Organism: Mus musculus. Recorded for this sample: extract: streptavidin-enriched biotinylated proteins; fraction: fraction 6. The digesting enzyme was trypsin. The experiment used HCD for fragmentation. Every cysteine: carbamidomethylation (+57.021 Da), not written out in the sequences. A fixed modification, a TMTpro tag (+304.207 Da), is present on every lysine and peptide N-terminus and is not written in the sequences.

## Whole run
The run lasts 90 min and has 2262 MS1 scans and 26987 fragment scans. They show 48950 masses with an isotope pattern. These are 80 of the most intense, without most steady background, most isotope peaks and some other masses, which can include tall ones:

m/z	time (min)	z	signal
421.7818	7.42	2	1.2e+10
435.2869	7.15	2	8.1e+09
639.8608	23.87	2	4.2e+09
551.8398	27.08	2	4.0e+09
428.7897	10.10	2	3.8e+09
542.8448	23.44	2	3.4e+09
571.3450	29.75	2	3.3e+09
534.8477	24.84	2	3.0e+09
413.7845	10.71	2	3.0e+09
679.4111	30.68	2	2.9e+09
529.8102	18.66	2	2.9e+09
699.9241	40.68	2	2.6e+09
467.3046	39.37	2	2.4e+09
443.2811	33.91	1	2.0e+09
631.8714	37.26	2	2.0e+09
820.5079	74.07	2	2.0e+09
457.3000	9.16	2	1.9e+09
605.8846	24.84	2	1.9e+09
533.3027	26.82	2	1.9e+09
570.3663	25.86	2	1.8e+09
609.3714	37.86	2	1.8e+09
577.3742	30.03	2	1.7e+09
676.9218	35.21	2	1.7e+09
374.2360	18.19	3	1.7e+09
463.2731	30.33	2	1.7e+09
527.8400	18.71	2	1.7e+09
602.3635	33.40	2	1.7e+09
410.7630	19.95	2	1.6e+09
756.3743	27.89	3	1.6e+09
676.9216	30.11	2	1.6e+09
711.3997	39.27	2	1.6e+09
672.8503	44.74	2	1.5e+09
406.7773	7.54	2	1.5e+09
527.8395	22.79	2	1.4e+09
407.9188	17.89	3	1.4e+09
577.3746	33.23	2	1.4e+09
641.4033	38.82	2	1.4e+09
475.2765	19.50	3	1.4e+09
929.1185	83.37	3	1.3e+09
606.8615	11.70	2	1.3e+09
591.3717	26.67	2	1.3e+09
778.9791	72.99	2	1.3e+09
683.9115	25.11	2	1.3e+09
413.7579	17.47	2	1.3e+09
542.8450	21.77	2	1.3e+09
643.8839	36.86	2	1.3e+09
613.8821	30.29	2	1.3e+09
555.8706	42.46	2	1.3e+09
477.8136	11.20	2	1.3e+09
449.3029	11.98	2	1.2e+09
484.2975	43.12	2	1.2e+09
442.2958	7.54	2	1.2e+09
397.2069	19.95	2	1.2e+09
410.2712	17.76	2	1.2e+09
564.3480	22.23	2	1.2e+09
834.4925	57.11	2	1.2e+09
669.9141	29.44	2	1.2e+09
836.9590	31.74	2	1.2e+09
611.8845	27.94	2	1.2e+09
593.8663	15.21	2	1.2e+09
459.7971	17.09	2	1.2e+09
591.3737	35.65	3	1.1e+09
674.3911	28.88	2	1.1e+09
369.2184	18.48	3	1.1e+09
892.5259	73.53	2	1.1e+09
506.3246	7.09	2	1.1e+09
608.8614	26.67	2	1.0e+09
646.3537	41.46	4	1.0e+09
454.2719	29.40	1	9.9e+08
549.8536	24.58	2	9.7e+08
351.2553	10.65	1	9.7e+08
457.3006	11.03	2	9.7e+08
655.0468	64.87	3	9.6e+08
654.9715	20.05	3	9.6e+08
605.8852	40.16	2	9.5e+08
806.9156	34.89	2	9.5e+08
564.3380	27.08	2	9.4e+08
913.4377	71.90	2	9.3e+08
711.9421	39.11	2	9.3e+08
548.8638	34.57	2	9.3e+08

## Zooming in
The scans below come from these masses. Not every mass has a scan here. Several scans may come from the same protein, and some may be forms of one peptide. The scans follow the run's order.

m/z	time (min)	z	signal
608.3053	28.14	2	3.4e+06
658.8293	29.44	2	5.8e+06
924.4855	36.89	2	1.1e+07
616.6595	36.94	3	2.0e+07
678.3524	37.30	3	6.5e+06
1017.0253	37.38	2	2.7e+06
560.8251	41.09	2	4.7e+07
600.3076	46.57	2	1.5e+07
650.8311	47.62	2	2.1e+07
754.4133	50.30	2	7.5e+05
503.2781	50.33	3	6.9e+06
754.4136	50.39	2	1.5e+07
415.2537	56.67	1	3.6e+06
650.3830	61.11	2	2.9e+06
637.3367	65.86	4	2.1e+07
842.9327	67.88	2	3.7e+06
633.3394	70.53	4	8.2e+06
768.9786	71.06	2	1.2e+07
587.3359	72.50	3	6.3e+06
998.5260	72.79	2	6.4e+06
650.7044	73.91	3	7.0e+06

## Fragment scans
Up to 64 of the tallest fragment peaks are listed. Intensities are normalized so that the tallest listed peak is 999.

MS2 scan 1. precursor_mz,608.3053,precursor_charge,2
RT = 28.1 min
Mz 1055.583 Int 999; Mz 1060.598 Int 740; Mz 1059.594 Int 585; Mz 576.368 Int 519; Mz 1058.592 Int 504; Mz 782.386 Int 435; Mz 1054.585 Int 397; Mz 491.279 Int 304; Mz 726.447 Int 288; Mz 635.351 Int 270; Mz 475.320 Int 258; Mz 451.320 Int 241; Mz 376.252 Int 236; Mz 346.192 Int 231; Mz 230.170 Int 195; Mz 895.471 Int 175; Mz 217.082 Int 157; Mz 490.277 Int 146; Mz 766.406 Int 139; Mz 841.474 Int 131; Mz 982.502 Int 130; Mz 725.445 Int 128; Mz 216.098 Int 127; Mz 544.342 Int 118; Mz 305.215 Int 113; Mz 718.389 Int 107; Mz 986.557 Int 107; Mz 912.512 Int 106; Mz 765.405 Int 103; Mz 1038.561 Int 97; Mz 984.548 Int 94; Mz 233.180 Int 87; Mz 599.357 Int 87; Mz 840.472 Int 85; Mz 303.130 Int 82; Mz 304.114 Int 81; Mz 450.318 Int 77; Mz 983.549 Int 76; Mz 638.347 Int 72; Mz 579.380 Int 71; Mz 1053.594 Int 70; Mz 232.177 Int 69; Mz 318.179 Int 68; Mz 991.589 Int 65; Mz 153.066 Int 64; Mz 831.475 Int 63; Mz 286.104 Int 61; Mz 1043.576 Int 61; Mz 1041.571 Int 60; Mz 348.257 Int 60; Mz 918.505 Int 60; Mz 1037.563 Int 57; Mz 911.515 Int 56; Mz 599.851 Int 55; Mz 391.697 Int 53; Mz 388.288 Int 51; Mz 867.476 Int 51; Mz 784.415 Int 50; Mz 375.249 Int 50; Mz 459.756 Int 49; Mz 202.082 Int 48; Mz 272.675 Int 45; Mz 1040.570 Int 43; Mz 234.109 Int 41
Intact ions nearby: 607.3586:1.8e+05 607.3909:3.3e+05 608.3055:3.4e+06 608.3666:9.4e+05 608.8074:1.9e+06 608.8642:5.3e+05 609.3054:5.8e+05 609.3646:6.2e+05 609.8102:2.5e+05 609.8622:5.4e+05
Shortlist:
1. AVCM[Oxidation]LSNT, 0.99
Assigned peaks: {"216.098": "y2-H2O", "217.082": "y2-NH3", "234.109": "y2", "303.130": "y3-H2O", "304.114": "y3-NH3", "305.215": "whole tag", "348.257": "a1", "376.252": "b1", "475.320": "b2", "635.351": "b3", "718.389": "b4-CH4SO", "782.386": "b4", "831.475": "b5-CH4SO", "867.476": "a5", "895.471": "b5", "918.505": "b6-CH4SO", "982.502": "b6"}

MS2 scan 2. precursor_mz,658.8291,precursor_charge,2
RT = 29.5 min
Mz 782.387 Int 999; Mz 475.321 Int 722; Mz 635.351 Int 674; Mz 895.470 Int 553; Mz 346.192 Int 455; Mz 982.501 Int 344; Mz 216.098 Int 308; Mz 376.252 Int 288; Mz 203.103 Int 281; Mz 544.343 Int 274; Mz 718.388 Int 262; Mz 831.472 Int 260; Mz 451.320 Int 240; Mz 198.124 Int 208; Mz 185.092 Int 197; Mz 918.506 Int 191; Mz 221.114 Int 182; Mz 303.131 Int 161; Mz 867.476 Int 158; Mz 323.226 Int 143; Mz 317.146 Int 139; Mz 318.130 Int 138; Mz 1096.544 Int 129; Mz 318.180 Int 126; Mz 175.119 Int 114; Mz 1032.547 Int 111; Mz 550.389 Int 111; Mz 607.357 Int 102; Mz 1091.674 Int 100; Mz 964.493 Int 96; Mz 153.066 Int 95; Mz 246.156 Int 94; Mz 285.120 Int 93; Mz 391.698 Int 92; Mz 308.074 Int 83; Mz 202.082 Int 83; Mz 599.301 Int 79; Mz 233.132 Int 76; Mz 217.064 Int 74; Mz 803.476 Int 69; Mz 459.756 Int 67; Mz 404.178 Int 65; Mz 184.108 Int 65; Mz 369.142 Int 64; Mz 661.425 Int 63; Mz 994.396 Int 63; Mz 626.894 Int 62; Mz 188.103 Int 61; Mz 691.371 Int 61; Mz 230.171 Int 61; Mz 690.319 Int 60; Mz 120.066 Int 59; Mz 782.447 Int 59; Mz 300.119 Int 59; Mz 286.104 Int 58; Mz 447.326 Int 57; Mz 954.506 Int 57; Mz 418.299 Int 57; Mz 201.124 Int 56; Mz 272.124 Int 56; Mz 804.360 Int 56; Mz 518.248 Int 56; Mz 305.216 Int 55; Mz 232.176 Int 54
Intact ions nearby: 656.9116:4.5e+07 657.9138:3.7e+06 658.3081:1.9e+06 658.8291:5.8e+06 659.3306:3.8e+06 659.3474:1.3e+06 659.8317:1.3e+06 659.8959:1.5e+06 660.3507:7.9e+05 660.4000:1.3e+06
Compared with scan 1, this peptide measures about 101.05 Da heavier. The peaks in common include that scan's b1, b2, b3, b4, b5 and b6.
Shortlist:
1. AVCM[Oxidation]LSNTT, 0.99
Assigned peaks: {"120.066": "y1", "188.103": "int(NT-CO)", "201.124": "int(LS)", "202.082": "int(SN)", "203.103": "y2-H2O", "216.098": "int(NT)", "221.114": "y2", "285.120": "int(SNT-H2O)", "303.131": "int(SNT)", "305.216": "whole tag", "308.074": "int(CM[Oxidation])", "317.146": "y3-H2O", "318.130": "y3-NH3", "376.252": "b1", "404.178": "y4-H2O", "447.326": "a2", "475.321": "b2", "518.248": "y5-NH3", "607.357": "a3", "635.351": "b3", "718.388": "b4-CH4SO", "782.387": "b4", "831.472": "b5-CH4SO", "867.476": "a5", "895.470": "b5", "918.506": "b6-CH4SO", "954.506": "a6", "964.493": "b6-H2O", "982.501": "b6", "1032.547": "b7-CH4SO", "1096.544": "b7"}

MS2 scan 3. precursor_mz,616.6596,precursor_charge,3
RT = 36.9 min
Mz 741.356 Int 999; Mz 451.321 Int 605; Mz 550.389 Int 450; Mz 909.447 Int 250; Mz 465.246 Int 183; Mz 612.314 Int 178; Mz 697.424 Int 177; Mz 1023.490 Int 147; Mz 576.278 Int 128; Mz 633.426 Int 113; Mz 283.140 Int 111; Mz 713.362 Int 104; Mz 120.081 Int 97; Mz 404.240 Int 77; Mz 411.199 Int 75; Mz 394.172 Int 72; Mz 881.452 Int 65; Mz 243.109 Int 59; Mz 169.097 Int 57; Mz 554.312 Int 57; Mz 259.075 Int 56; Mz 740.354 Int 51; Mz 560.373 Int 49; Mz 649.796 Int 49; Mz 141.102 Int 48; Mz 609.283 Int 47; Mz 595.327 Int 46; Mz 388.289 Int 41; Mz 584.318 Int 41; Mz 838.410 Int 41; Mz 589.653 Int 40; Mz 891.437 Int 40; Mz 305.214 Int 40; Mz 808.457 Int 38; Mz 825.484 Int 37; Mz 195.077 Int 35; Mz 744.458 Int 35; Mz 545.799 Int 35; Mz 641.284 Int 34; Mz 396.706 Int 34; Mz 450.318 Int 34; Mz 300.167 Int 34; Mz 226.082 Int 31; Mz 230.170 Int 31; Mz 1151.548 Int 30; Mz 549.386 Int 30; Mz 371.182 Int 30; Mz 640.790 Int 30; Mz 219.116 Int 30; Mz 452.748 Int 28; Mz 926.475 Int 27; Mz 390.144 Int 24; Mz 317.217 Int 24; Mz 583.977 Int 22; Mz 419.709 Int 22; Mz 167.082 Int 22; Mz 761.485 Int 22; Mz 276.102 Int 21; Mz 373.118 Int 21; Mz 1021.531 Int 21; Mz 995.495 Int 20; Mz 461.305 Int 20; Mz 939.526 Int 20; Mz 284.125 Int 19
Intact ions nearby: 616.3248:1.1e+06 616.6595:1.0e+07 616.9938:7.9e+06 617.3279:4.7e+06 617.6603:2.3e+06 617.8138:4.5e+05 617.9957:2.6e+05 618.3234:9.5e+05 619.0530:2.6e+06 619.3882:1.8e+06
Shortlist:
1. CFEPANQM[Oxidation]VK, 0.99
Assigned peaks: {"120.081": "imm(F)", "141.102": "int(PA-CO)", "169.097": "int(PA)", "243.109": "int(NQ)", "276.102": "int(QM[Oxidation])", "283.140": "int(PAN)", "305.214": "whole tag", "390.144": "int(NQM[Oxidation])", "411.199": "int(PANQ)", "451.321": "y1", "465.246": "b1", "545.799": "y7-NH3++", "550.389": "y2", "554.312": "y7++", "584.318": "a2", "595.327": "precursor-CH4SO+++", "612.314": "b2", "633.426": "y3-CH4SO", "697.424": "y3", "713.362": "a3", "741.356": "b3", "761.485": "y4-CH4SO", "808.457": "y4-NH3", "825.484": "y4", "838.410": "b4", "881.452": "a5", "891.437": "b5-H2O", "909.447": "b5", "939.526": "y5", "995.495": "a6", "1023.490": "b6", "1151.548": "b7"}

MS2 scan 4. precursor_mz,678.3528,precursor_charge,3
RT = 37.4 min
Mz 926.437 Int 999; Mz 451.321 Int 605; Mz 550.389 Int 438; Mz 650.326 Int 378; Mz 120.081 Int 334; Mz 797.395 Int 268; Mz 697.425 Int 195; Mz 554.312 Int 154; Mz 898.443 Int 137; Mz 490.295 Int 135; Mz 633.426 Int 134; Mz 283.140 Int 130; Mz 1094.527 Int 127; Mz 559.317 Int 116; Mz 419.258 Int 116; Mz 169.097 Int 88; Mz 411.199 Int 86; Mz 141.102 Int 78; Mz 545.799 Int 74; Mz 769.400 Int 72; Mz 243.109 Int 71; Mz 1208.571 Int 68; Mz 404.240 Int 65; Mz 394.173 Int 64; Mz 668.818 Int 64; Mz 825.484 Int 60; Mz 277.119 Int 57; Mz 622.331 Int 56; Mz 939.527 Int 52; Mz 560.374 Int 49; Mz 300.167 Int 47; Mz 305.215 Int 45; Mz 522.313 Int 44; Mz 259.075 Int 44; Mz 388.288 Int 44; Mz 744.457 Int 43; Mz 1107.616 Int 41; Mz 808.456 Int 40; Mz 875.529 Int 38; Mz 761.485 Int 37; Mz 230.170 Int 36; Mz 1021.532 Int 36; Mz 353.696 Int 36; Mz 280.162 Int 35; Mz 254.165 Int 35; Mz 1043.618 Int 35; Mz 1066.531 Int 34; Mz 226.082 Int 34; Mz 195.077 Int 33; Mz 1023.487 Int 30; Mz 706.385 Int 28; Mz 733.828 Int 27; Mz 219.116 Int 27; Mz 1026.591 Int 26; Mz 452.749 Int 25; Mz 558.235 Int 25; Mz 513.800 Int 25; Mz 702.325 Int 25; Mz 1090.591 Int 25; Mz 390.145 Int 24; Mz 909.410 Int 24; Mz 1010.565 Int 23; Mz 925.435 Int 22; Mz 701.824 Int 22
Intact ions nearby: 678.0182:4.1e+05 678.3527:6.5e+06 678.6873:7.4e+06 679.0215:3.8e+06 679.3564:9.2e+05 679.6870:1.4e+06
Compared with scan 3, this peptide measures about 185.08 Da heavier. Shared peaks include scan 3's y1, y2, y3, y4, y5 and y7++. Shifted by that mass: that scan's b1 to 650.326 (b3 here), b2 to 797.395 (b4 here), b3 to 926.437 (b5 here), b4 to 1023.487 (b6 here), b5 to 1094.527 (b7 here).
Shortlist:
1. NACFEPANQM[Oxidation]VK, 0.99
Assigned peaks: {"120.081": "imm(F)", "141.102": "int(PA-CO)", "169.097": "int(PA)", "243.109": "int(NQ)", "277.119": "int(FE)", "283.140": "int(PAN)", "305.215": "whole tag", "390.145": "int(NQM[Oxidation])", "411.199": "int(PANQ)", "419.258": "b1", "451.321": "y1", "490.295": "b2", "522.313": "y7-CH4SO++", "545.799": "y7-NH3++", "550.389": "y2", "554.312": "y7++", "558.235": "int(PANQM[Oxidation])", "622.331": "a3", "633.426": "y3-CH4SO", "650.326": "b3", "697.425": "y3", "761.485": "y4-CH4SO", "769.400": "a4", "797.395": "b4", "808.456": "y4-NH3", "825.484": "y4", "875.529": "y5-CH4SO", "898.443": "a5", "909.410": "b5-NH3", "926.437": "b5", "939.527": "y5", "1010.565": "y6", "1023.487": "b6", "1043.618": "y7-CH4SO", "1066.531": "a7", "1090.591": "y7-NH3", "1094.527": "b7", "1107.616": "y7", "1208.571": "b8"}

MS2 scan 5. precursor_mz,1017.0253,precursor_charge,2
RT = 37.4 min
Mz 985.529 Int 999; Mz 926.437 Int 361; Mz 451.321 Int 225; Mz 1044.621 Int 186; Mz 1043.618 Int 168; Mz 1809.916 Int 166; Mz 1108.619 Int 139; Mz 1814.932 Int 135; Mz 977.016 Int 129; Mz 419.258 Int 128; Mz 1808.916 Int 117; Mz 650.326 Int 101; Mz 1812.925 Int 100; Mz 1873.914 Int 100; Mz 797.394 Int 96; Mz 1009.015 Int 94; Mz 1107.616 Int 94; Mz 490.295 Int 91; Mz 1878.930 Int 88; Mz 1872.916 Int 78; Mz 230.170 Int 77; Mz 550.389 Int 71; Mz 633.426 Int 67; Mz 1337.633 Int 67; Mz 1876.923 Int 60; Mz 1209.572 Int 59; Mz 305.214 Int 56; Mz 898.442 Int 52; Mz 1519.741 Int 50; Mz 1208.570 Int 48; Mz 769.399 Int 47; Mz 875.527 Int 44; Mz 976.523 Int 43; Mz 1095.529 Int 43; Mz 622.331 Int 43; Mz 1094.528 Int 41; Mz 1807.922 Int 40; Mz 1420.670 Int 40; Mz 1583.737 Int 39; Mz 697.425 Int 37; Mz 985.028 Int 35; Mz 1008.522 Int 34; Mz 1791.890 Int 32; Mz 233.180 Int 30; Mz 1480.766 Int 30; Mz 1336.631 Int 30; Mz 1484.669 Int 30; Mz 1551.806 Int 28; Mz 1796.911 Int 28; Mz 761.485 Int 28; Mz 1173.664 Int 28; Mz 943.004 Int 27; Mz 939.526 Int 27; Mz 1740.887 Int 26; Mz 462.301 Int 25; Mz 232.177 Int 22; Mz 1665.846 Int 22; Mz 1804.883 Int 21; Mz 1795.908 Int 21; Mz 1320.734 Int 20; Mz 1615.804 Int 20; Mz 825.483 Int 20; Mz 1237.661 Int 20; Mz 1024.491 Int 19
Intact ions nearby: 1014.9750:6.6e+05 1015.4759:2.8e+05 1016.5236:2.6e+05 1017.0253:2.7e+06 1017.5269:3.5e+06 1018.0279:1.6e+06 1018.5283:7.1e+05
Same neutral mass as scan 4, at another charge and at about the same time. Shared peaks include that scan's b7, b8, y1, y2, y3, y4, y5 and y7.
Shortlist:
1. NACFEPANQM[Oxidation]VK, 0.99
Assigned peaks: {"305.214": "whole tag", "419.258": "b1", "451.321": "y1", "462.301": "a2", "490.295": "b2", "550.389": "y2", "622.331": "a3", "633.426": "y3-CH4SO", "650.326": "b3", "697.425": "y3", "761.485": "y4-CH4SO", "769.399": "a4", "797.394": "b4", "825.483": "y4", "875.527": "y5-CH4SO", "898.442": "a5", "926.437": "b5", "939.526": "y5", "985.028": "precursor-CH4SO++", "1008.522": "precursor-NH3++", "1043.618": "y7-CH4SO", "1044.621": "y7-CH4SO iso1", "1094.528": "b7", "1095.529": "b7 iso1", "1107.616": "y7", "1208.570": "b8", "1209.572": "b8 iso1", "1336.631": "b9"}

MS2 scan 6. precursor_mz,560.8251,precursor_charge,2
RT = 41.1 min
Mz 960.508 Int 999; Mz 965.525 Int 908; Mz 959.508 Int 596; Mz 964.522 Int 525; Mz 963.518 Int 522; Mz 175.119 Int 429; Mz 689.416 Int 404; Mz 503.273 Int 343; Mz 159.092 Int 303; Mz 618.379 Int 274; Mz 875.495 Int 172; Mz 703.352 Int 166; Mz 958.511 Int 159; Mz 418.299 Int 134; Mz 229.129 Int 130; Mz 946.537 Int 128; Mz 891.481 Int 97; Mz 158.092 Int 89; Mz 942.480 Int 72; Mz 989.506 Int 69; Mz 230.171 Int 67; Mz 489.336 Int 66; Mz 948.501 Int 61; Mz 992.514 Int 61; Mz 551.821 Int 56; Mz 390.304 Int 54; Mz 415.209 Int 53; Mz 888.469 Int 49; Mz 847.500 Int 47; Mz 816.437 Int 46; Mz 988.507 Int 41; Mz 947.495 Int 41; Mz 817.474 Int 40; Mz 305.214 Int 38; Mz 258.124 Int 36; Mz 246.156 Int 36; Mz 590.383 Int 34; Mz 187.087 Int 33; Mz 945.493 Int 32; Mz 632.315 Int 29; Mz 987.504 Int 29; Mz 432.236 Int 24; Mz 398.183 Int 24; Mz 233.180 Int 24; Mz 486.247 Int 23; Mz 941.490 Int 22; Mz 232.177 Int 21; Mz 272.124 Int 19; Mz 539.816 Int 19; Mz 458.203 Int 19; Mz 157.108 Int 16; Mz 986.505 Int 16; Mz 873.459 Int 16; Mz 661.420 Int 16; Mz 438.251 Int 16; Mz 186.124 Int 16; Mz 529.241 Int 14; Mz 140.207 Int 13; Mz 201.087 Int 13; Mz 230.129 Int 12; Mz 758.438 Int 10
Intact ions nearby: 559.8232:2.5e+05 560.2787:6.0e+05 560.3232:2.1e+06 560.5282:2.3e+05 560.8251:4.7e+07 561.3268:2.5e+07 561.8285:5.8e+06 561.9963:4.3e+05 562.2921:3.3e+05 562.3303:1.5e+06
Shortlist:
1. IAEAWAR, 0.99
Assigned peaks: {"157.108": "y1-H2O", "158.092": "y1-NH3", "159.092": "imm(W)", "175.119": "y1", "229.129": "y2-NH3", "246.156": "y2", "272.124": "int(AEA)", "305.214": "whole tag", "390.304": "a1", "415.209": "y3-NH3", "418.299": "b1", "432.236": "y3", "458.203": "int(AEAW)", "486.247": "y4-NH3", "489.336": "b2", "503.273": "y4", "551.821": "precursor-H2O++", "590.383": "a3", "618.379": "b3", "632.315": "y5", "661.420": "a4", "689.416": "b4", "703.352": "y6", "847.500": "a5", "875.495": "b5", "946.537": "b6"}

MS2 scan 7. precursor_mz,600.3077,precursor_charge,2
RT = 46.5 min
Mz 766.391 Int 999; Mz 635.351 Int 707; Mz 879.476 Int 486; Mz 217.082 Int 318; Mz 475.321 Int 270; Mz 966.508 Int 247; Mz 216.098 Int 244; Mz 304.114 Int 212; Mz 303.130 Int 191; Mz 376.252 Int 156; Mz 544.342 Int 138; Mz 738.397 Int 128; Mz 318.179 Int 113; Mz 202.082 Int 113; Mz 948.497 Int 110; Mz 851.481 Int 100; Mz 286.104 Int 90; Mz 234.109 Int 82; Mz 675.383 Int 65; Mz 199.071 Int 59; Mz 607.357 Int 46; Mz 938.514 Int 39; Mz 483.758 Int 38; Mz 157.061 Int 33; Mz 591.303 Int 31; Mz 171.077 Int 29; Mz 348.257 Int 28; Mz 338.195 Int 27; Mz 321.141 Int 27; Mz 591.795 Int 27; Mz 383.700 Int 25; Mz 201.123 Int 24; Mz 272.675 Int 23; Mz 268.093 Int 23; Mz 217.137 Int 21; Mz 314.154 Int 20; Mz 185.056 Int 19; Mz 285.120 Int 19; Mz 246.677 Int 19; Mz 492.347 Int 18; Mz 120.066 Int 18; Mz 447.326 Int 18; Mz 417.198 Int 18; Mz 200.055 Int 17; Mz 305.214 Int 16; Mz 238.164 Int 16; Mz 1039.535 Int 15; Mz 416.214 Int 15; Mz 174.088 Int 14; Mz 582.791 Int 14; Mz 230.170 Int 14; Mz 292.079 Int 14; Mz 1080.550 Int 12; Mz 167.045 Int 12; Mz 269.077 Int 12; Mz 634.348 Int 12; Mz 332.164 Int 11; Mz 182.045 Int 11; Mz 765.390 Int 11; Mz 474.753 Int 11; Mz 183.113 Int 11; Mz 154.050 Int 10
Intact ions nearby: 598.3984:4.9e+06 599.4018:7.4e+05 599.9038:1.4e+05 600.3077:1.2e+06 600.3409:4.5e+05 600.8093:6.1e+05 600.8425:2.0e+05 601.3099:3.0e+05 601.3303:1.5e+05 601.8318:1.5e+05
Compared with scan 1, this peptide measures about 16.00 Da lighter. Shared peaks include scan 1's b1, b2, b3 and y2. Moved by the same mass: scan 1's b4 to 766.391, b5 to 879.476, b6 to 966.508.
Shortlist:
1. AVCMLSNT, 0.99
Assigned peaks: {"120.066": "y1", "174.088": "int(SN-CO)", "183.113": "int(LS-H2O)", "201.123": "int(LS)", "202.082": "int(SN)", "216.098": "y2-H2O", "217.082": "y2-NH3", "234.109": "y2", "292.079": "int(CM)", "303.130": "y3-H2O", "304.114": "y3-NH3", "305.214": "whole tag", "314.154": "int(MLS-H2O)", "321.141": "y3", "332.164": "int(MLS)", "348.257": "a1", "376.252": "b1", "416.214": "y4-H2O", "417.198": "y4-NH3", "447.326": "a2", "475.321": "b2", "591.303": "precursor-H2O++", "591.795": "precursor-NH3++", "607.357": "a3", "635.351": "b3", "738.397": "a4", "766.391": "b4", "851.481": "a5", "879.476": "b5", "938.514": "a6", "948.497": "b6-H2O", "966.508": "b6", "1080.550": "b7"}

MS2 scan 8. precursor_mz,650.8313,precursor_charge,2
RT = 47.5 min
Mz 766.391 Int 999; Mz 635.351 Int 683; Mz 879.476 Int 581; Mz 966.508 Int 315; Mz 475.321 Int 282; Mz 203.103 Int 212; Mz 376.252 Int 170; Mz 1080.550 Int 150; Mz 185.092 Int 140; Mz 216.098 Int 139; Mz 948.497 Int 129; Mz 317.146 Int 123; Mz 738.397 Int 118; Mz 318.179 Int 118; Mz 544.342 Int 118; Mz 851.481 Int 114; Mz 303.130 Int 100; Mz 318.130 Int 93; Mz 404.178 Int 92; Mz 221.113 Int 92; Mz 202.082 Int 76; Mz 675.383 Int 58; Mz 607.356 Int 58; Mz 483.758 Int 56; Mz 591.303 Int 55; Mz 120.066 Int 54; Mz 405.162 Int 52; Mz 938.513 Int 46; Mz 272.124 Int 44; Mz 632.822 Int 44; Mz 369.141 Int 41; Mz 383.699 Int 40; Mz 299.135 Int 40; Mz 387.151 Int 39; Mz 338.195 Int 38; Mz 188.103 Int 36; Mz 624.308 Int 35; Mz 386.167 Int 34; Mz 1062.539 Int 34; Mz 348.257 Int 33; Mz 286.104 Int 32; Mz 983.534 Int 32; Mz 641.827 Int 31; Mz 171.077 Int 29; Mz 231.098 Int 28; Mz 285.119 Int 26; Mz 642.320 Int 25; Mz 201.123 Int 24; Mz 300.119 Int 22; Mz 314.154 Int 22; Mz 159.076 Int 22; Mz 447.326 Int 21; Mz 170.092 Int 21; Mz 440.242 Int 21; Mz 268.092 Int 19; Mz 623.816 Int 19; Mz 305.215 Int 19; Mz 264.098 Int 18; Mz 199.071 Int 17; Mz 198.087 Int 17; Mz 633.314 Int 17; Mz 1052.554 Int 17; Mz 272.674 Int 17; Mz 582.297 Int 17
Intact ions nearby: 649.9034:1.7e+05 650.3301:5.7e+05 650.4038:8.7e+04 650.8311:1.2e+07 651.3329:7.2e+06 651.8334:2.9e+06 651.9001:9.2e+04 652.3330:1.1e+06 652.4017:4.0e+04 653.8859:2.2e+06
Compared with scan 2, this peptide measures about 16.00 Da lighter. Recurring here: scan 2's b1, b2, b3, y1 and y2. Shifted by that mass: that scan's b4 to 766.391, b5 to 879.476, b6 to 966.508, b7 to 1080.550.
Shortlist:
1. AVCMLSNTT, 0.99
Assigned peaks: {"120.066": "y1", "188.103": "int(NT-CO)", "198.087": "int(NT-H2O)", "201.123": "int(LS)", "202.082": "int(SN)", "203.103": "y2-H2O", "216.098": "int(NT)", "221.113": "y2", "285.119": "int(SNT-H2O)", "303.130": "int(SNT)", "305.215": "whole tag", "317.146": "y3-H2O", "318.130": "y3-NH3", "348.257": "a1", "376.252": "b1", "404.178": "y4-H2O", "405.162": "y4-NH3", "447.326": "a2", "475.321": "b2", "607.356": "a3", "635.351": "b3", "641.827": "precursor-H2O++", "642.320": "precursor-NH3++", "738.397": "a4", "766.391": "b4", "851.481": "a5", "879.476": "b5", "938.513": "a6", "948.497": "b6-H2O", "966.508": "b6", "1052.554": "a7", "1062.539": "b7-H2O", "1080.550": "b7"}

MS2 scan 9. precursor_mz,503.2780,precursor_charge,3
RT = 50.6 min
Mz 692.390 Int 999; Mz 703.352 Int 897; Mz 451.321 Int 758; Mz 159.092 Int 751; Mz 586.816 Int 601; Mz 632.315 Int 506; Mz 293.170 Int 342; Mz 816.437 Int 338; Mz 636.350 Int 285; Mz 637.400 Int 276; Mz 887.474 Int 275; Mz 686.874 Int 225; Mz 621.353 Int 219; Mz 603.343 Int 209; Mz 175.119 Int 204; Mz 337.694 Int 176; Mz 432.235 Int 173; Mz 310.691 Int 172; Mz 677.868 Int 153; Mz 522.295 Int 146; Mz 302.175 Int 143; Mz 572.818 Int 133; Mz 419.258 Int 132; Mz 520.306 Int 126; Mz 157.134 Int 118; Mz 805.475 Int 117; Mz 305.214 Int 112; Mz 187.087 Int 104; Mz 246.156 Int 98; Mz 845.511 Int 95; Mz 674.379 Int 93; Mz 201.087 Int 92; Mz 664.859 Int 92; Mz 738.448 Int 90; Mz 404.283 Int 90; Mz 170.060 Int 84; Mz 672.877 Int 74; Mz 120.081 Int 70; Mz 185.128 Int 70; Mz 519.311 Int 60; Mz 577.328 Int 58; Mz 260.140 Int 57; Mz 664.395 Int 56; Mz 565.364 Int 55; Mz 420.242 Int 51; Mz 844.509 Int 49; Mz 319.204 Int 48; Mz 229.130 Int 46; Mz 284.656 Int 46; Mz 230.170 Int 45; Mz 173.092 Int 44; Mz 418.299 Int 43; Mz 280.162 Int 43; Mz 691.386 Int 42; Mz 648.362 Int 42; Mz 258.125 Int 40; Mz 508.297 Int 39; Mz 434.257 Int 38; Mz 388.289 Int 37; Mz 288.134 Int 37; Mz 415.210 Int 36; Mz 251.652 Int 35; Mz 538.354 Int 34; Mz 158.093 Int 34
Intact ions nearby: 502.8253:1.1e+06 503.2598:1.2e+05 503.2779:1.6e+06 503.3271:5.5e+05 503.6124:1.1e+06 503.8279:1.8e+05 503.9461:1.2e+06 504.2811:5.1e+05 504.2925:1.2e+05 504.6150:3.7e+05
Compared with scan 6, the neutral mass is about 387.18 Da heavier. Shared peaks include that scan's y1, y2, y3, y5 and y6. Shifted by that mass: scan 6's b1 to 805.475 (b5 here).
Shortlist:
1. NTTAIAEAWAR, 0.99
Assigned peaks: {"157.134": "int(AI-CO)", "158.093": "y1-NH3", "159.092": "imm(W)", "173.092": "int(TA)", "175.119": "y1", "185.128": "int(AI)", "201.087": "int(AE)", "229.130": "y2-NH3", "246.156": "y2", "258.125": "int(AW)", "305.214": "whole tag", "415.210": "y3-NH3", "419.258": "b1", "432.235": "y3", "520.306": "b2", "603.343": "b3-H2O", "621.353": "b3", "632.315": "y5", "664.395": "a4", "674.379": "b4-H2O", "692.390": "b4", "703.352": "y6", "805.475": "b5", "816.437": "y7", "887.474": "y8"}

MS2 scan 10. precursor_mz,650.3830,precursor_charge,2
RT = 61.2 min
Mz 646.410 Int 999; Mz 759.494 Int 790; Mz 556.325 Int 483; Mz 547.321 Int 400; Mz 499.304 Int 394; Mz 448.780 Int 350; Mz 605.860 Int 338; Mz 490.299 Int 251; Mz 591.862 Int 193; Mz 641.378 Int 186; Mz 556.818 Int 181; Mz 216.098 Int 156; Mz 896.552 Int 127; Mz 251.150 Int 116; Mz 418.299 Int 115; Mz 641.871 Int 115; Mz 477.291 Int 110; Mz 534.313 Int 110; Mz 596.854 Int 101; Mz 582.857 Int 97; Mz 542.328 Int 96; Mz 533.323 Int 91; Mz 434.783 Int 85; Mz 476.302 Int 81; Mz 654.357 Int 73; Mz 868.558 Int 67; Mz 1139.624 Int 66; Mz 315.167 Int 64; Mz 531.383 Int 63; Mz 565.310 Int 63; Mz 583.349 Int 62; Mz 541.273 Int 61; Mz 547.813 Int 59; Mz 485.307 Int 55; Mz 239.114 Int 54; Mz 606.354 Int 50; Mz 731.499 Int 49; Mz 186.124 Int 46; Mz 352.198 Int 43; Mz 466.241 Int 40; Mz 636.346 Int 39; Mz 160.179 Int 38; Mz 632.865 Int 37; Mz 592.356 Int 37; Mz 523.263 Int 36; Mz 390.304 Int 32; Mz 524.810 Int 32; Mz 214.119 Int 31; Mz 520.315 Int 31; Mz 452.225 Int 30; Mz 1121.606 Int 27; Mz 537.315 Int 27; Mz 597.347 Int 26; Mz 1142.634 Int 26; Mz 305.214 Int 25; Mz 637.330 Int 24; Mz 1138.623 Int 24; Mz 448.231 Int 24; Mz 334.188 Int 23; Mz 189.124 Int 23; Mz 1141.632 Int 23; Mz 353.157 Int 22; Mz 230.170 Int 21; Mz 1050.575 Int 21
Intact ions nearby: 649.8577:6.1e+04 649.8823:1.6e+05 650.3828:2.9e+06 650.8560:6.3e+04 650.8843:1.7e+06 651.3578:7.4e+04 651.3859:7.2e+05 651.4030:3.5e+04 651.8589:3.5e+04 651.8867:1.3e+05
Shortlist:
1. LIDLHTNVA, 0.99
Assigned peaks: {"186.124": "int(NV-CO)", "189.124": "y2", "214.119": "int(NV)", "216.098": "int(TN)", "239.114": "int(HT)", "251.150": "int(LH)", "305.214": "whole tag", "315.167": "int(TNV)", "334.188": "int(LHT-H2O)", "352.198": "int(LHT)", "353.157": "int(HTN)", "390.304": "a1", "418.299": "b1", "448.780": "b5++", "452.225": "int(HTNV)", "466.241": "int(LHTN)", "490.299": "b6-H2O++", "499.304": "b6++", "523.263": "y5-H2O", "531.383": "b2", "541.273": "y5", "547.321": "b7-H2O++", "547.813": "b7-NH3++", "556.325": "b7++", "596.854": "b8-H2O++", "597.347": "b8-NH3++", "605.860": "b8++", "636.346": "y6-H2O", "637.330": "y6-NH3", "641.378": "precursor-H2O++", "641.871": "precursor-NH3++", "646.410": "b3", "654.357": "y6", "731.499": "a4", "759.494": "b4", "868.558": "a5", "896.552": "b5"}

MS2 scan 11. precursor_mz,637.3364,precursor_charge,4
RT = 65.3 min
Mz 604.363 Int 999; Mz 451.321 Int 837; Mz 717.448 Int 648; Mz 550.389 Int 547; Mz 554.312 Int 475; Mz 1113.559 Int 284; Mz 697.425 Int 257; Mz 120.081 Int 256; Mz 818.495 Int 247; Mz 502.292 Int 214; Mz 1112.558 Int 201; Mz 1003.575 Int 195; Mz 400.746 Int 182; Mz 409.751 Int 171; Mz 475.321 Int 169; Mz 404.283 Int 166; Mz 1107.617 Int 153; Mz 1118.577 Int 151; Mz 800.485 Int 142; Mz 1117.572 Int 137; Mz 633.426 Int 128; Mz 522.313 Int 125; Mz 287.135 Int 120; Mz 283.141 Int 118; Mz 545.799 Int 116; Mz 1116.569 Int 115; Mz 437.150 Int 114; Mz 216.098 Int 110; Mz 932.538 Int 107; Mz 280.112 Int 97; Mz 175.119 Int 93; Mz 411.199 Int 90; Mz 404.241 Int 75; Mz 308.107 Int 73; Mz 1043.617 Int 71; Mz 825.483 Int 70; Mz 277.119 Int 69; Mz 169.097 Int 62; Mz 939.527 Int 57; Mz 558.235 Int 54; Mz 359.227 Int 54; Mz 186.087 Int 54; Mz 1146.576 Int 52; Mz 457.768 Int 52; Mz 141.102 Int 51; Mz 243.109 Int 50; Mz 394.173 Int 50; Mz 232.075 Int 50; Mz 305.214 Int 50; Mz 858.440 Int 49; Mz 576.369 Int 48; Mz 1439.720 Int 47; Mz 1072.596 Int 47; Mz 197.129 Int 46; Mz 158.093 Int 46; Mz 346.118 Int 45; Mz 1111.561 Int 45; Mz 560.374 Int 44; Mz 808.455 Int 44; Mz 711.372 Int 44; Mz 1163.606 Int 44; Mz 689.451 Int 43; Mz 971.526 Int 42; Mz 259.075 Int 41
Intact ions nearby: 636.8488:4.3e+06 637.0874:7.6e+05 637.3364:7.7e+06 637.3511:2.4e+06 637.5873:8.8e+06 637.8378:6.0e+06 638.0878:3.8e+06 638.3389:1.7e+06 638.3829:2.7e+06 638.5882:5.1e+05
Relative to scan 4, this peptide measures about 513.28 Da heavier. Recurring here: that scan's y1, y2, y3, y4, y5, y7 and y7++. Moved by the same mass: scan 4's b1 to 932.538 (b6 here), b2 to 1003.575 (b7 here), b3 to 1163.606 (b8 here), b5 to 1439.720 (b10 here).
Shortlist:
1. VAEITNACFEPANQM[Oxidation]VK, 0.99
Assigned peaks: {"120.081": "imm(F)", "141.102": "int(PA-CO)", "158.093": "int(NA-CO)", "169.097": "int(PA)", "186.087": "int(NA)", "216.098": "int(TN)", "232.075": "int(AC)", "243.109": "int(NQ)", "277.119": "int(FE)", "280.112": "int(CF-CO)", "283.141": "int(PAN)", "287.135": "int(TNA)", "305.214": "whole tag", "308.107": "int(CF)", "346.118": "int(NAC)", "404.283": "b1", "411.199": "int(PANQ)", "437.150": "int(CFE)", "451.321": "y1", "475.321": "b2", "522.313": "y7-CH4SO++", "545.799": "y7-NH3++", "550.389": "y2", "554.312": "y7++", "558.235": "int(PANQM[Oxidation])", "576.369": "a3", "604.363": "b3", "633.426": "y3-CH4SO", "689.451": "a4", "697.425": "y3", "717.448": "b4", "800.485": "b5-H2O", "808.455": "y4-NH3", "818.495": "b5", "825.483": "y4", "932.538": "b6", "939.527": "y5", "1003.575": "b7", "1043.617": "y7-CH4SO", "1107.617": "y7", "1146.576": "b8-NH3", "1163.606": "b8", "1439.720": "b10"}

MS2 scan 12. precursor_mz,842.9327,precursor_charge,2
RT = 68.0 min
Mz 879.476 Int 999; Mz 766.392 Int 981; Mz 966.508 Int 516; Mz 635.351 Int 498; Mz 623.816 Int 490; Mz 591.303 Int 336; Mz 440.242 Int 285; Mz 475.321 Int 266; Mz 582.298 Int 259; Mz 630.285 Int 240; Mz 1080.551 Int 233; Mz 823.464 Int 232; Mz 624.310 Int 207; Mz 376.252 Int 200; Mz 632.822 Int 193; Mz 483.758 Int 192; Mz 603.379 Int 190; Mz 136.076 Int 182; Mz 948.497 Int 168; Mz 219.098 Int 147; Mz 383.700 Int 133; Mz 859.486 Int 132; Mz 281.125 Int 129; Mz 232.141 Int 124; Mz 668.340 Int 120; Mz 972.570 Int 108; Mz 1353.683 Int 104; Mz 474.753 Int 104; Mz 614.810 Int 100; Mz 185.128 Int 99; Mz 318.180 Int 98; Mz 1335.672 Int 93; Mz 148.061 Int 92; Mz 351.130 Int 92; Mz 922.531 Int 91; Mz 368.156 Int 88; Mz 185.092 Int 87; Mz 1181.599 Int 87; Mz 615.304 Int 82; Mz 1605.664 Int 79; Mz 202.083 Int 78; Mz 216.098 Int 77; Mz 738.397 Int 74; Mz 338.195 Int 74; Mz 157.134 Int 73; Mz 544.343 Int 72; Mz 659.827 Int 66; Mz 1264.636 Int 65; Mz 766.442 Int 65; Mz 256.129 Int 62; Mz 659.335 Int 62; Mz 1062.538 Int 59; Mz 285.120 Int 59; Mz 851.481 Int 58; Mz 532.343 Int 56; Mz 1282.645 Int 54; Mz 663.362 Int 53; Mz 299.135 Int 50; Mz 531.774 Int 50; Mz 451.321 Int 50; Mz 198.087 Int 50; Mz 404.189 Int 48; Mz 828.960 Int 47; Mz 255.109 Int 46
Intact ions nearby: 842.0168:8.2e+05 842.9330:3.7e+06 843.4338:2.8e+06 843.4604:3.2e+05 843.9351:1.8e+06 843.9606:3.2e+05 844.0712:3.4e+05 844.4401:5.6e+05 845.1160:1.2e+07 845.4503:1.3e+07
Compared with scan 8, the neutral mass is about 384.20 Da heavier. Recurring here: that scan's b1, b2, b3, b4, b5, b6 and b7.
Shortlist:
1. AVCMLSNTTAIAE, 0.99
Assigned peaks: {"148.061": "y1", "157.134": "int(AI-CO)", "185.128": "int(AI)", "198.087": "int(NT-H2O)", "202.083": "int(SN)", "216.098": "int(NT)", "219.098": "y2", "376.252": "b1", "475.321": "b2", "635.351": "b3", "738.397": "a4", "766.392": "b4", "851.481": "a5", "879.476": "b5", "948.497": "b6-H2O", "966.508": "b6", "1062.538": "b7-H2O", "1080.551": "b7", "1181.599": "b8", "1264.636": "b9-H2O", "1282.645": "b9", "1335.672": "b10-H2O", "1353.683": "b10"}

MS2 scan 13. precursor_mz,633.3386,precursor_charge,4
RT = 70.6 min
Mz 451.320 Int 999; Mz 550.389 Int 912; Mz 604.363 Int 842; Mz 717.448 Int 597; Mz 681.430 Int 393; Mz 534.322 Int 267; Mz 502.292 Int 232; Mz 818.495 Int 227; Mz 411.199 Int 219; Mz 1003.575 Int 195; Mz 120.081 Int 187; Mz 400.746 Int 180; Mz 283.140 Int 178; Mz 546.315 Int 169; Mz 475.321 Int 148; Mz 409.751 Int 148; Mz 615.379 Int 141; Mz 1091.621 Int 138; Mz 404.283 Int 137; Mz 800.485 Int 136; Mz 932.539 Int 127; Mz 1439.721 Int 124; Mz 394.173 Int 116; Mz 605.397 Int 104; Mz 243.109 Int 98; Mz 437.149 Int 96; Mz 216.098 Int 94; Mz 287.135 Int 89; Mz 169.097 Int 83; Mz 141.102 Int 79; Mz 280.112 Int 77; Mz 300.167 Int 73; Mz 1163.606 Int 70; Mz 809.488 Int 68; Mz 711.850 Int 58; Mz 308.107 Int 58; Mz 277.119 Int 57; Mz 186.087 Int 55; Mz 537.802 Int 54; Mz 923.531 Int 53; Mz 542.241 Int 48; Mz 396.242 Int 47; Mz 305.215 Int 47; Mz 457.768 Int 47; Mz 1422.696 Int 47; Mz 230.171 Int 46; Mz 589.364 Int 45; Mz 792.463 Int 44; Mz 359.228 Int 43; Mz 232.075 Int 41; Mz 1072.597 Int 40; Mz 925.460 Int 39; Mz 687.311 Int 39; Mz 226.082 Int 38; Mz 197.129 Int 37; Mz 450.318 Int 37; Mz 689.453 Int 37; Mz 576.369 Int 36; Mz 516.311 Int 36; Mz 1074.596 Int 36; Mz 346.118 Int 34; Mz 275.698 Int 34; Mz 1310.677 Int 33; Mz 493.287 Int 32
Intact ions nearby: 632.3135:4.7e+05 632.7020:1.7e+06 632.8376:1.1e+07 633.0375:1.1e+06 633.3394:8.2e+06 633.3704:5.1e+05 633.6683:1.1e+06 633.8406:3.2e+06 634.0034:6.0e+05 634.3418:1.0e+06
Against scan 11, this peptide measures about 15.99 Da lighter. Recurring here: that scan's b4, b5, b6, b7, b8, b10, y1 and y2. Shifted by that mass, divided by the ion's charge: scan 11's y3 to 681.430, y4 to 809.488, y5 to 923.531, y7 to 1091.621, y7++ to 546.315.
Shortlist:
1. VAEITNACFEPANQMVK, 0.99
Assigned peaks: {"120.081": "imm(F)", "141.102": "int(PA-CO)", "169.097": "int(PA)", "186.087": "int(NA)", "216.098": "int(TN)", "232.075": "int(AC)", "243.109": "int(NQ)", "275.698": "y2++", "277.119": "int(FE)", "280.112": "int(CF-CO)", "283.140": "int(PAN)", "287.135": "int(TNA)", "305.215": "whole tag", "308.107": "int(CF)", "346.118": "int(NAC)", "404.283": "b1", "411.199": "int(PANQ)", "437.149": "int(CFE)", "451.320": "y1", "475.321": "b2", "537.802": "y7-NH3++", "542.241": "int(PANQM)", "546.315": "y7++", "550.389": "y2", "576.369": "a3", "604.363": "b3", "681.430": "y3", "689.453": "a4", "717.448": "b4", "792.463": "y4-NH3", "800.485": "b5-H2O", "809.488": "y4", "818.495": "b5", "923.531": "y5", "932.539": "b6", "1003.575": "b7", "1074.596": "y7-NH3", "1091.621": "y7", "1163.606": "b8", "1310.677": "b9", "1422.696": "b10-NH3", "1439.721": "b10"}

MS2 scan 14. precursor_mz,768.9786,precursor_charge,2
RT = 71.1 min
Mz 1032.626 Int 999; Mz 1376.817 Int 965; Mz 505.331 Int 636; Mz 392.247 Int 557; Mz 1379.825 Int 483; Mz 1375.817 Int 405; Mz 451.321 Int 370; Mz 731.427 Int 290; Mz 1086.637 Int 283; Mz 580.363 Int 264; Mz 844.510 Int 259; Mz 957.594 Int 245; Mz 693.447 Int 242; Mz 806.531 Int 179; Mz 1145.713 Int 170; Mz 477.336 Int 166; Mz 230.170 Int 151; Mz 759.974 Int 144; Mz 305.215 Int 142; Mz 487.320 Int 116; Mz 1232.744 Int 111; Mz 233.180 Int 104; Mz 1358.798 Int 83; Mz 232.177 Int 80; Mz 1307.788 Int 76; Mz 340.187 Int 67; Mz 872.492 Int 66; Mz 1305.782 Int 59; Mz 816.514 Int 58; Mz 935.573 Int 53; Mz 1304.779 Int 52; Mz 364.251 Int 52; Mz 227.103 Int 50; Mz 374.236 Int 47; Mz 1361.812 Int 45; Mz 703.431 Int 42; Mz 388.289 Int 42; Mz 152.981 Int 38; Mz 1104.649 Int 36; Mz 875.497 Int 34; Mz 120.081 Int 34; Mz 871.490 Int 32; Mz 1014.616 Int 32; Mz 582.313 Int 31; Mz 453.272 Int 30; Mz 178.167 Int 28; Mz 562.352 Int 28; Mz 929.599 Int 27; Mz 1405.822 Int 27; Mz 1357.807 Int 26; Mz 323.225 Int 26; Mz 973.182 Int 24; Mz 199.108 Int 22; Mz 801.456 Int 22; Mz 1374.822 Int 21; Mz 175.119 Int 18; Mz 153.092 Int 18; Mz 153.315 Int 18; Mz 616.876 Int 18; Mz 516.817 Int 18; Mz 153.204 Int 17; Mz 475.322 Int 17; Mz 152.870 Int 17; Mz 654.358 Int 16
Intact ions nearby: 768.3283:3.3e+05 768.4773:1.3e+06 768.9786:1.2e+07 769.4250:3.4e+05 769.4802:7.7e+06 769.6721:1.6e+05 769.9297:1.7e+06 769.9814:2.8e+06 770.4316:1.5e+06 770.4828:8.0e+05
Shortlist:
1. SLPELLEK, 0.99
Assigned peaks: {"199.108": "int(PE-CO)", "227.103": "int(PE)", "305.215": "whole tag", "340.187": "int(LPE)", "364.251": "a1", "392.247": "b1", "451.321": "y1", "453.272": "int(LPEL)", "477.336": "a2", "487.320": "b2-H2O", "505.331": "b2", "516.817": "y6++", "562.352": "y2-H2O", "580.363": "y2", "582.313": "int(PELLE)", "693.447": "y3", "703.431": "a4", "731.427": "b4", "759.974": "precursor-H2O++", "806.531": "y4", "816.514": "a5", "844.510": "b5", "929.599": "a6", "935.573": "y5", "957.594": "b6", "1014.616": "y6-H2O", "1032.626": "y6", "1086.637": "b7", "1145.713": "y7"}

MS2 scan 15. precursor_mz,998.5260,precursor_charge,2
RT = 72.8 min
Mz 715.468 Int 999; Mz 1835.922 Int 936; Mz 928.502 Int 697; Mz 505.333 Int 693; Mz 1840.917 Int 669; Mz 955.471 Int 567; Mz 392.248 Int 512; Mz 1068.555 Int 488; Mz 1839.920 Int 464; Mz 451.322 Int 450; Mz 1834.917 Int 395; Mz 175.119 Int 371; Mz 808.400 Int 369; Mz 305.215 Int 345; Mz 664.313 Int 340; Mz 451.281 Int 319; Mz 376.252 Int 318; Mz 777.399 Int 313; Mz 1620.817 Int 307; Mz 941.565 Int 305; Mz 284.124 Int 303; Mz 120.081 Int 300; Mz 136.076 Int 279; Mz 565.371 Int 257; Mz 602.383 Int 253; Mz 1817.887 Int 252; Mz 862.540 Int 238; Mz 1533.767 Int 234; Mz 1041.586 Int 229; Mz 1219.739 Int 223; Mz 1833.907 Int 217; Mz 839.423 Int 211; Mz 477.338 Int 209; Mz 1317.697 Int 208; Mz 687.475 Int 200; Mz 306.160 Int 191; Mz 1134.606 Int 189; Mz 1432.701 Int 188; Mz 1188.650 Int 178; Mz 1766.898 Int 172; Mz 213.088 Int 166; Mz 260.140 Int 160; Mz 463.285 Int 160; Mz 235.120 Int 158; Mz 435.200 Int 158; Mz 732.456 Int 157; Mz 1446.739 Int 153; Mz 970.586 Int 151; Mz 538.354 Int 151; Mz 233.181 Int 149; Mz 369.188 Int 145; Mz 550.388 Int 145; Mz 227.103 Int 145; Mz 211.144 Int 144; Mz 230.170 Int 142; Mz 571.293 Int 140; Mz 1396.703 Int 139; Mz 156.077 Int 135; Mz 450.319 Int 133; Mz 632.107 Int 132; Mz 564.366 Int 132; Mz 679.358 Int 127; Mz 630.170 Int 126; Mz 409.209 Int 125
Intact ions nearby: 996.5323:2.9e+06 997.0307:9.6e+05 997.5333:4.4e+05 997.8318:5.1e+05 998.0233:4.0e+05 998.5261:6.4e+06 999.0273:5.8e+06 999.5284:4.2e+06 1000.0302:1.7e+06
Shortlist:
1. ASSEEFIPIFANNPR, 0.99
Assigned peaks: {"120.081": "imm(F)", "175.119": "y1", "305.215": "whole tag", "369.188": "y3-NH3", "376.252": "b1", "463.285": "b2", "571.293": "y5", "679.358": "b4", "808.400": "b5", "928.502": "y8", "955.471": "b6", "1041.586": "y9", "1068.555": "b7", "1188.650": "y10", "1317.697": "y11", "1446.739": "y12", "1533.767": "y13", "1620.817": "y14"}

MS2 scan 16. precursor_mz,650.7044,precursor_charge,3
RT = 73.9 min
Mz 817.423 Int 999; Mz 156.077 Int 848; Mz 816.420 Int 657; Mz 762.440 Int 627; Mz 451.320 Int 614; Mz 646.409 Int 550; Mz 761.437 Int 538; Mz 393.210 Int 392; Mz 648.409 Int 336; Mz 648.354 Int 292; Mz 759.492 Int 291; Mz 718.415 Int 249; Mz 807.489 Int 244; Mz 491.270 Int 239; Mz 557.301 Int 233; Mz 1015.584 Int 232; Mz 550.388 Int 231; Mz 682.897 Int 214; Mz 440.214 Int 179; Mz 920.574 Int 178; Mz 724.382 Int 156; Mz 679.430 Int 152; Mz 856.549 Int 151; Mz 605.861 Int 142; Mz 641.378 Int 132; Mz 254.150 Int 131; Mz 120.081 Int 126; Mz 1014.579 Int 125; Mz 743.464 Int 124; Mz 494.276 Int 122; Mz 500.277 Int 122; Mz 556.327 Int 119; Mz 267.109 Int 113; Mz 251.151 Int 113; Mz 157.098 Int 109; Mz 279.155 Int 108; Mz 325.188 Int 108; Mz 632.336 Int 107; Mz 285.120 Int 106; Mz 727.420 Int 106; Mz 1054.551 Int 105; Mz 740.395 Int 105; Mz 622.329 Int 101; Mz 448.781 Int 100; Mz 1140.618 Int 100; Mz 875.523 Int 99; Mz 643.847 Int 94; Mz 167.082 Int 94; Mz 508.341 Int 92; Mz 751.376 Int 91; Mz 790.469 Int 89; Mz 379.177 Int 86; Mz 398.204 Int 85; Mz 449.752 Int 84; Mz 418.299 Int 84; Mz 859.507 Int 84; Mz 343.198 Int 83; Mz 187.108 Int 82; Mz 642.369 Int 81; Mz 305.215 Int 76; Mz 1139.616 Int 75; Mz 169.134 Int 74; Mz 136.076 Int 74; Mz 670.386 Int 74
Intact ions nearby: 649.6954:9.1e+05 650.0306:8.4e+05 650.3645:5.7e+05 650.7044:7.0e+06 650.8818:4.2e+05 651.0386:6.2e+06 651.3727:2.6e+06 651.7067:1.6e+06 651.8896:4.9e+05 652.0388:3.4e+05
Compared with scan 10, this peptide measures about 650.34 Da heavier. Recurring here: that scan's b1, b3, b4, b5++, b7++ and b8++.
Shortlist:
1. LIDLHTNVATAVLEH, 0.99
Assigned peaks: {"156.077": "y1", "267.109": "y2-H2O", "285.120": "y2", "305.215": "whole tag", "343.198": "int(VATA)", "398.204": "y3", "418.299": "b1", "448.781": "b5++", "556.327": "b7++", "605.861": "b8++", "641.378": "b9++", "643.847": "y12-H2O++", "646.409": "b3", "682.897": "b10-H2O++", "718.415": "b11-H2O++", "727.420": "b11++", "740.395": "y7", "759.492": "b4", "1054.551": "y10"}

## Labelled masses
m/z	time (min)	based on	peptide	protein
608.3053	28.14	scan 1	AVCM[Oxidation]LSNT	Tuba1a (or a close relative)
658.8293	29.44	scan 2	AVCM[Oxidation]LSNTT	Tuba1a (or a close relative)
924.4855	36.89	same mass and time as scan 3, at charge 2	CFEPANQM[Oxidation]VK	Tuba1a (or a close relative)
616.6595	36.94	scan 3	CFEPANQM[Oxidation]VK	Tuba1a (or a close relative)
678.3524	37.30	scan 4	NACFEPANQM[Oxidation]VK	Tuba1a (or a close relative)
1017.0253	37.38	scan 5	NACFEPANQM[Oxidation]VK	Tuba1a (or a close relative)
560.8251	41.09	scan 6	IAEAWAR	Tuba1a (or a close relative)
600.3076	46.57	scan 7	AVCMLSNT	Tuba1a (or a close relative)
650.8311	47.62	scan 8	AVCMLSNTT	Tuba1a (or a close relative)
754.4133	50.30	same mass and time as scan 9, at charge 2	NTTAIAEAWAR	Tuba1a (or a close relative)
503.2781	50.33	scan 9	NTTAIAEAWAR	Tuba1a (or a close relative)
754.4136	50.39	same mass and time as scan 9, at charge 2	NTTAIAEAWAR	Tuba1a (or a close relative)
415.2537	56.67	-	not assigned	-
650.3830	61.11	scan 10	LIDLHTNVA	Scfd1
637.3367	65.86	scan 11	VAEITNACFEPANQM[Oxidation]VK	Tuba1a (or a close relative)
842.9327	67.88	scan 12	AVCMLSNTTAIAE	Tuba1a (or a close relative)
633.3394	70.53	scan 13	VAEITNACFEPANQMVK	Tuba1a (or a close relative)
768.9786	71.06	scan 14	SLPELLEK	Scfd1
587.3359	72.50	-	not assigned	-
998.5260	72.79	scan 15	ASSEEFIPIFANNPR	Vps11
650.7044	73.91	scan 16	LIDLHTNVATAVLEH	Scfd1

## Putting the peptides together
- Scans 1, 2, 3, 4, 5, 6, 7, 8, 9, 11, 12 and 13: 8 peptides of Tubulin alpha-1A chain (Tuba1a, P68369). These scans cover residues 288-304 and 374-390 of its 451 residues. Each could also come from a close relative.
- Scans 10, 14 and 16: 3 peptides of Sec1 family domain-containing protein 1 (Scfd1, Q8BRF7). These scans cover residues 385-392 and 395-409 of its 639 residues.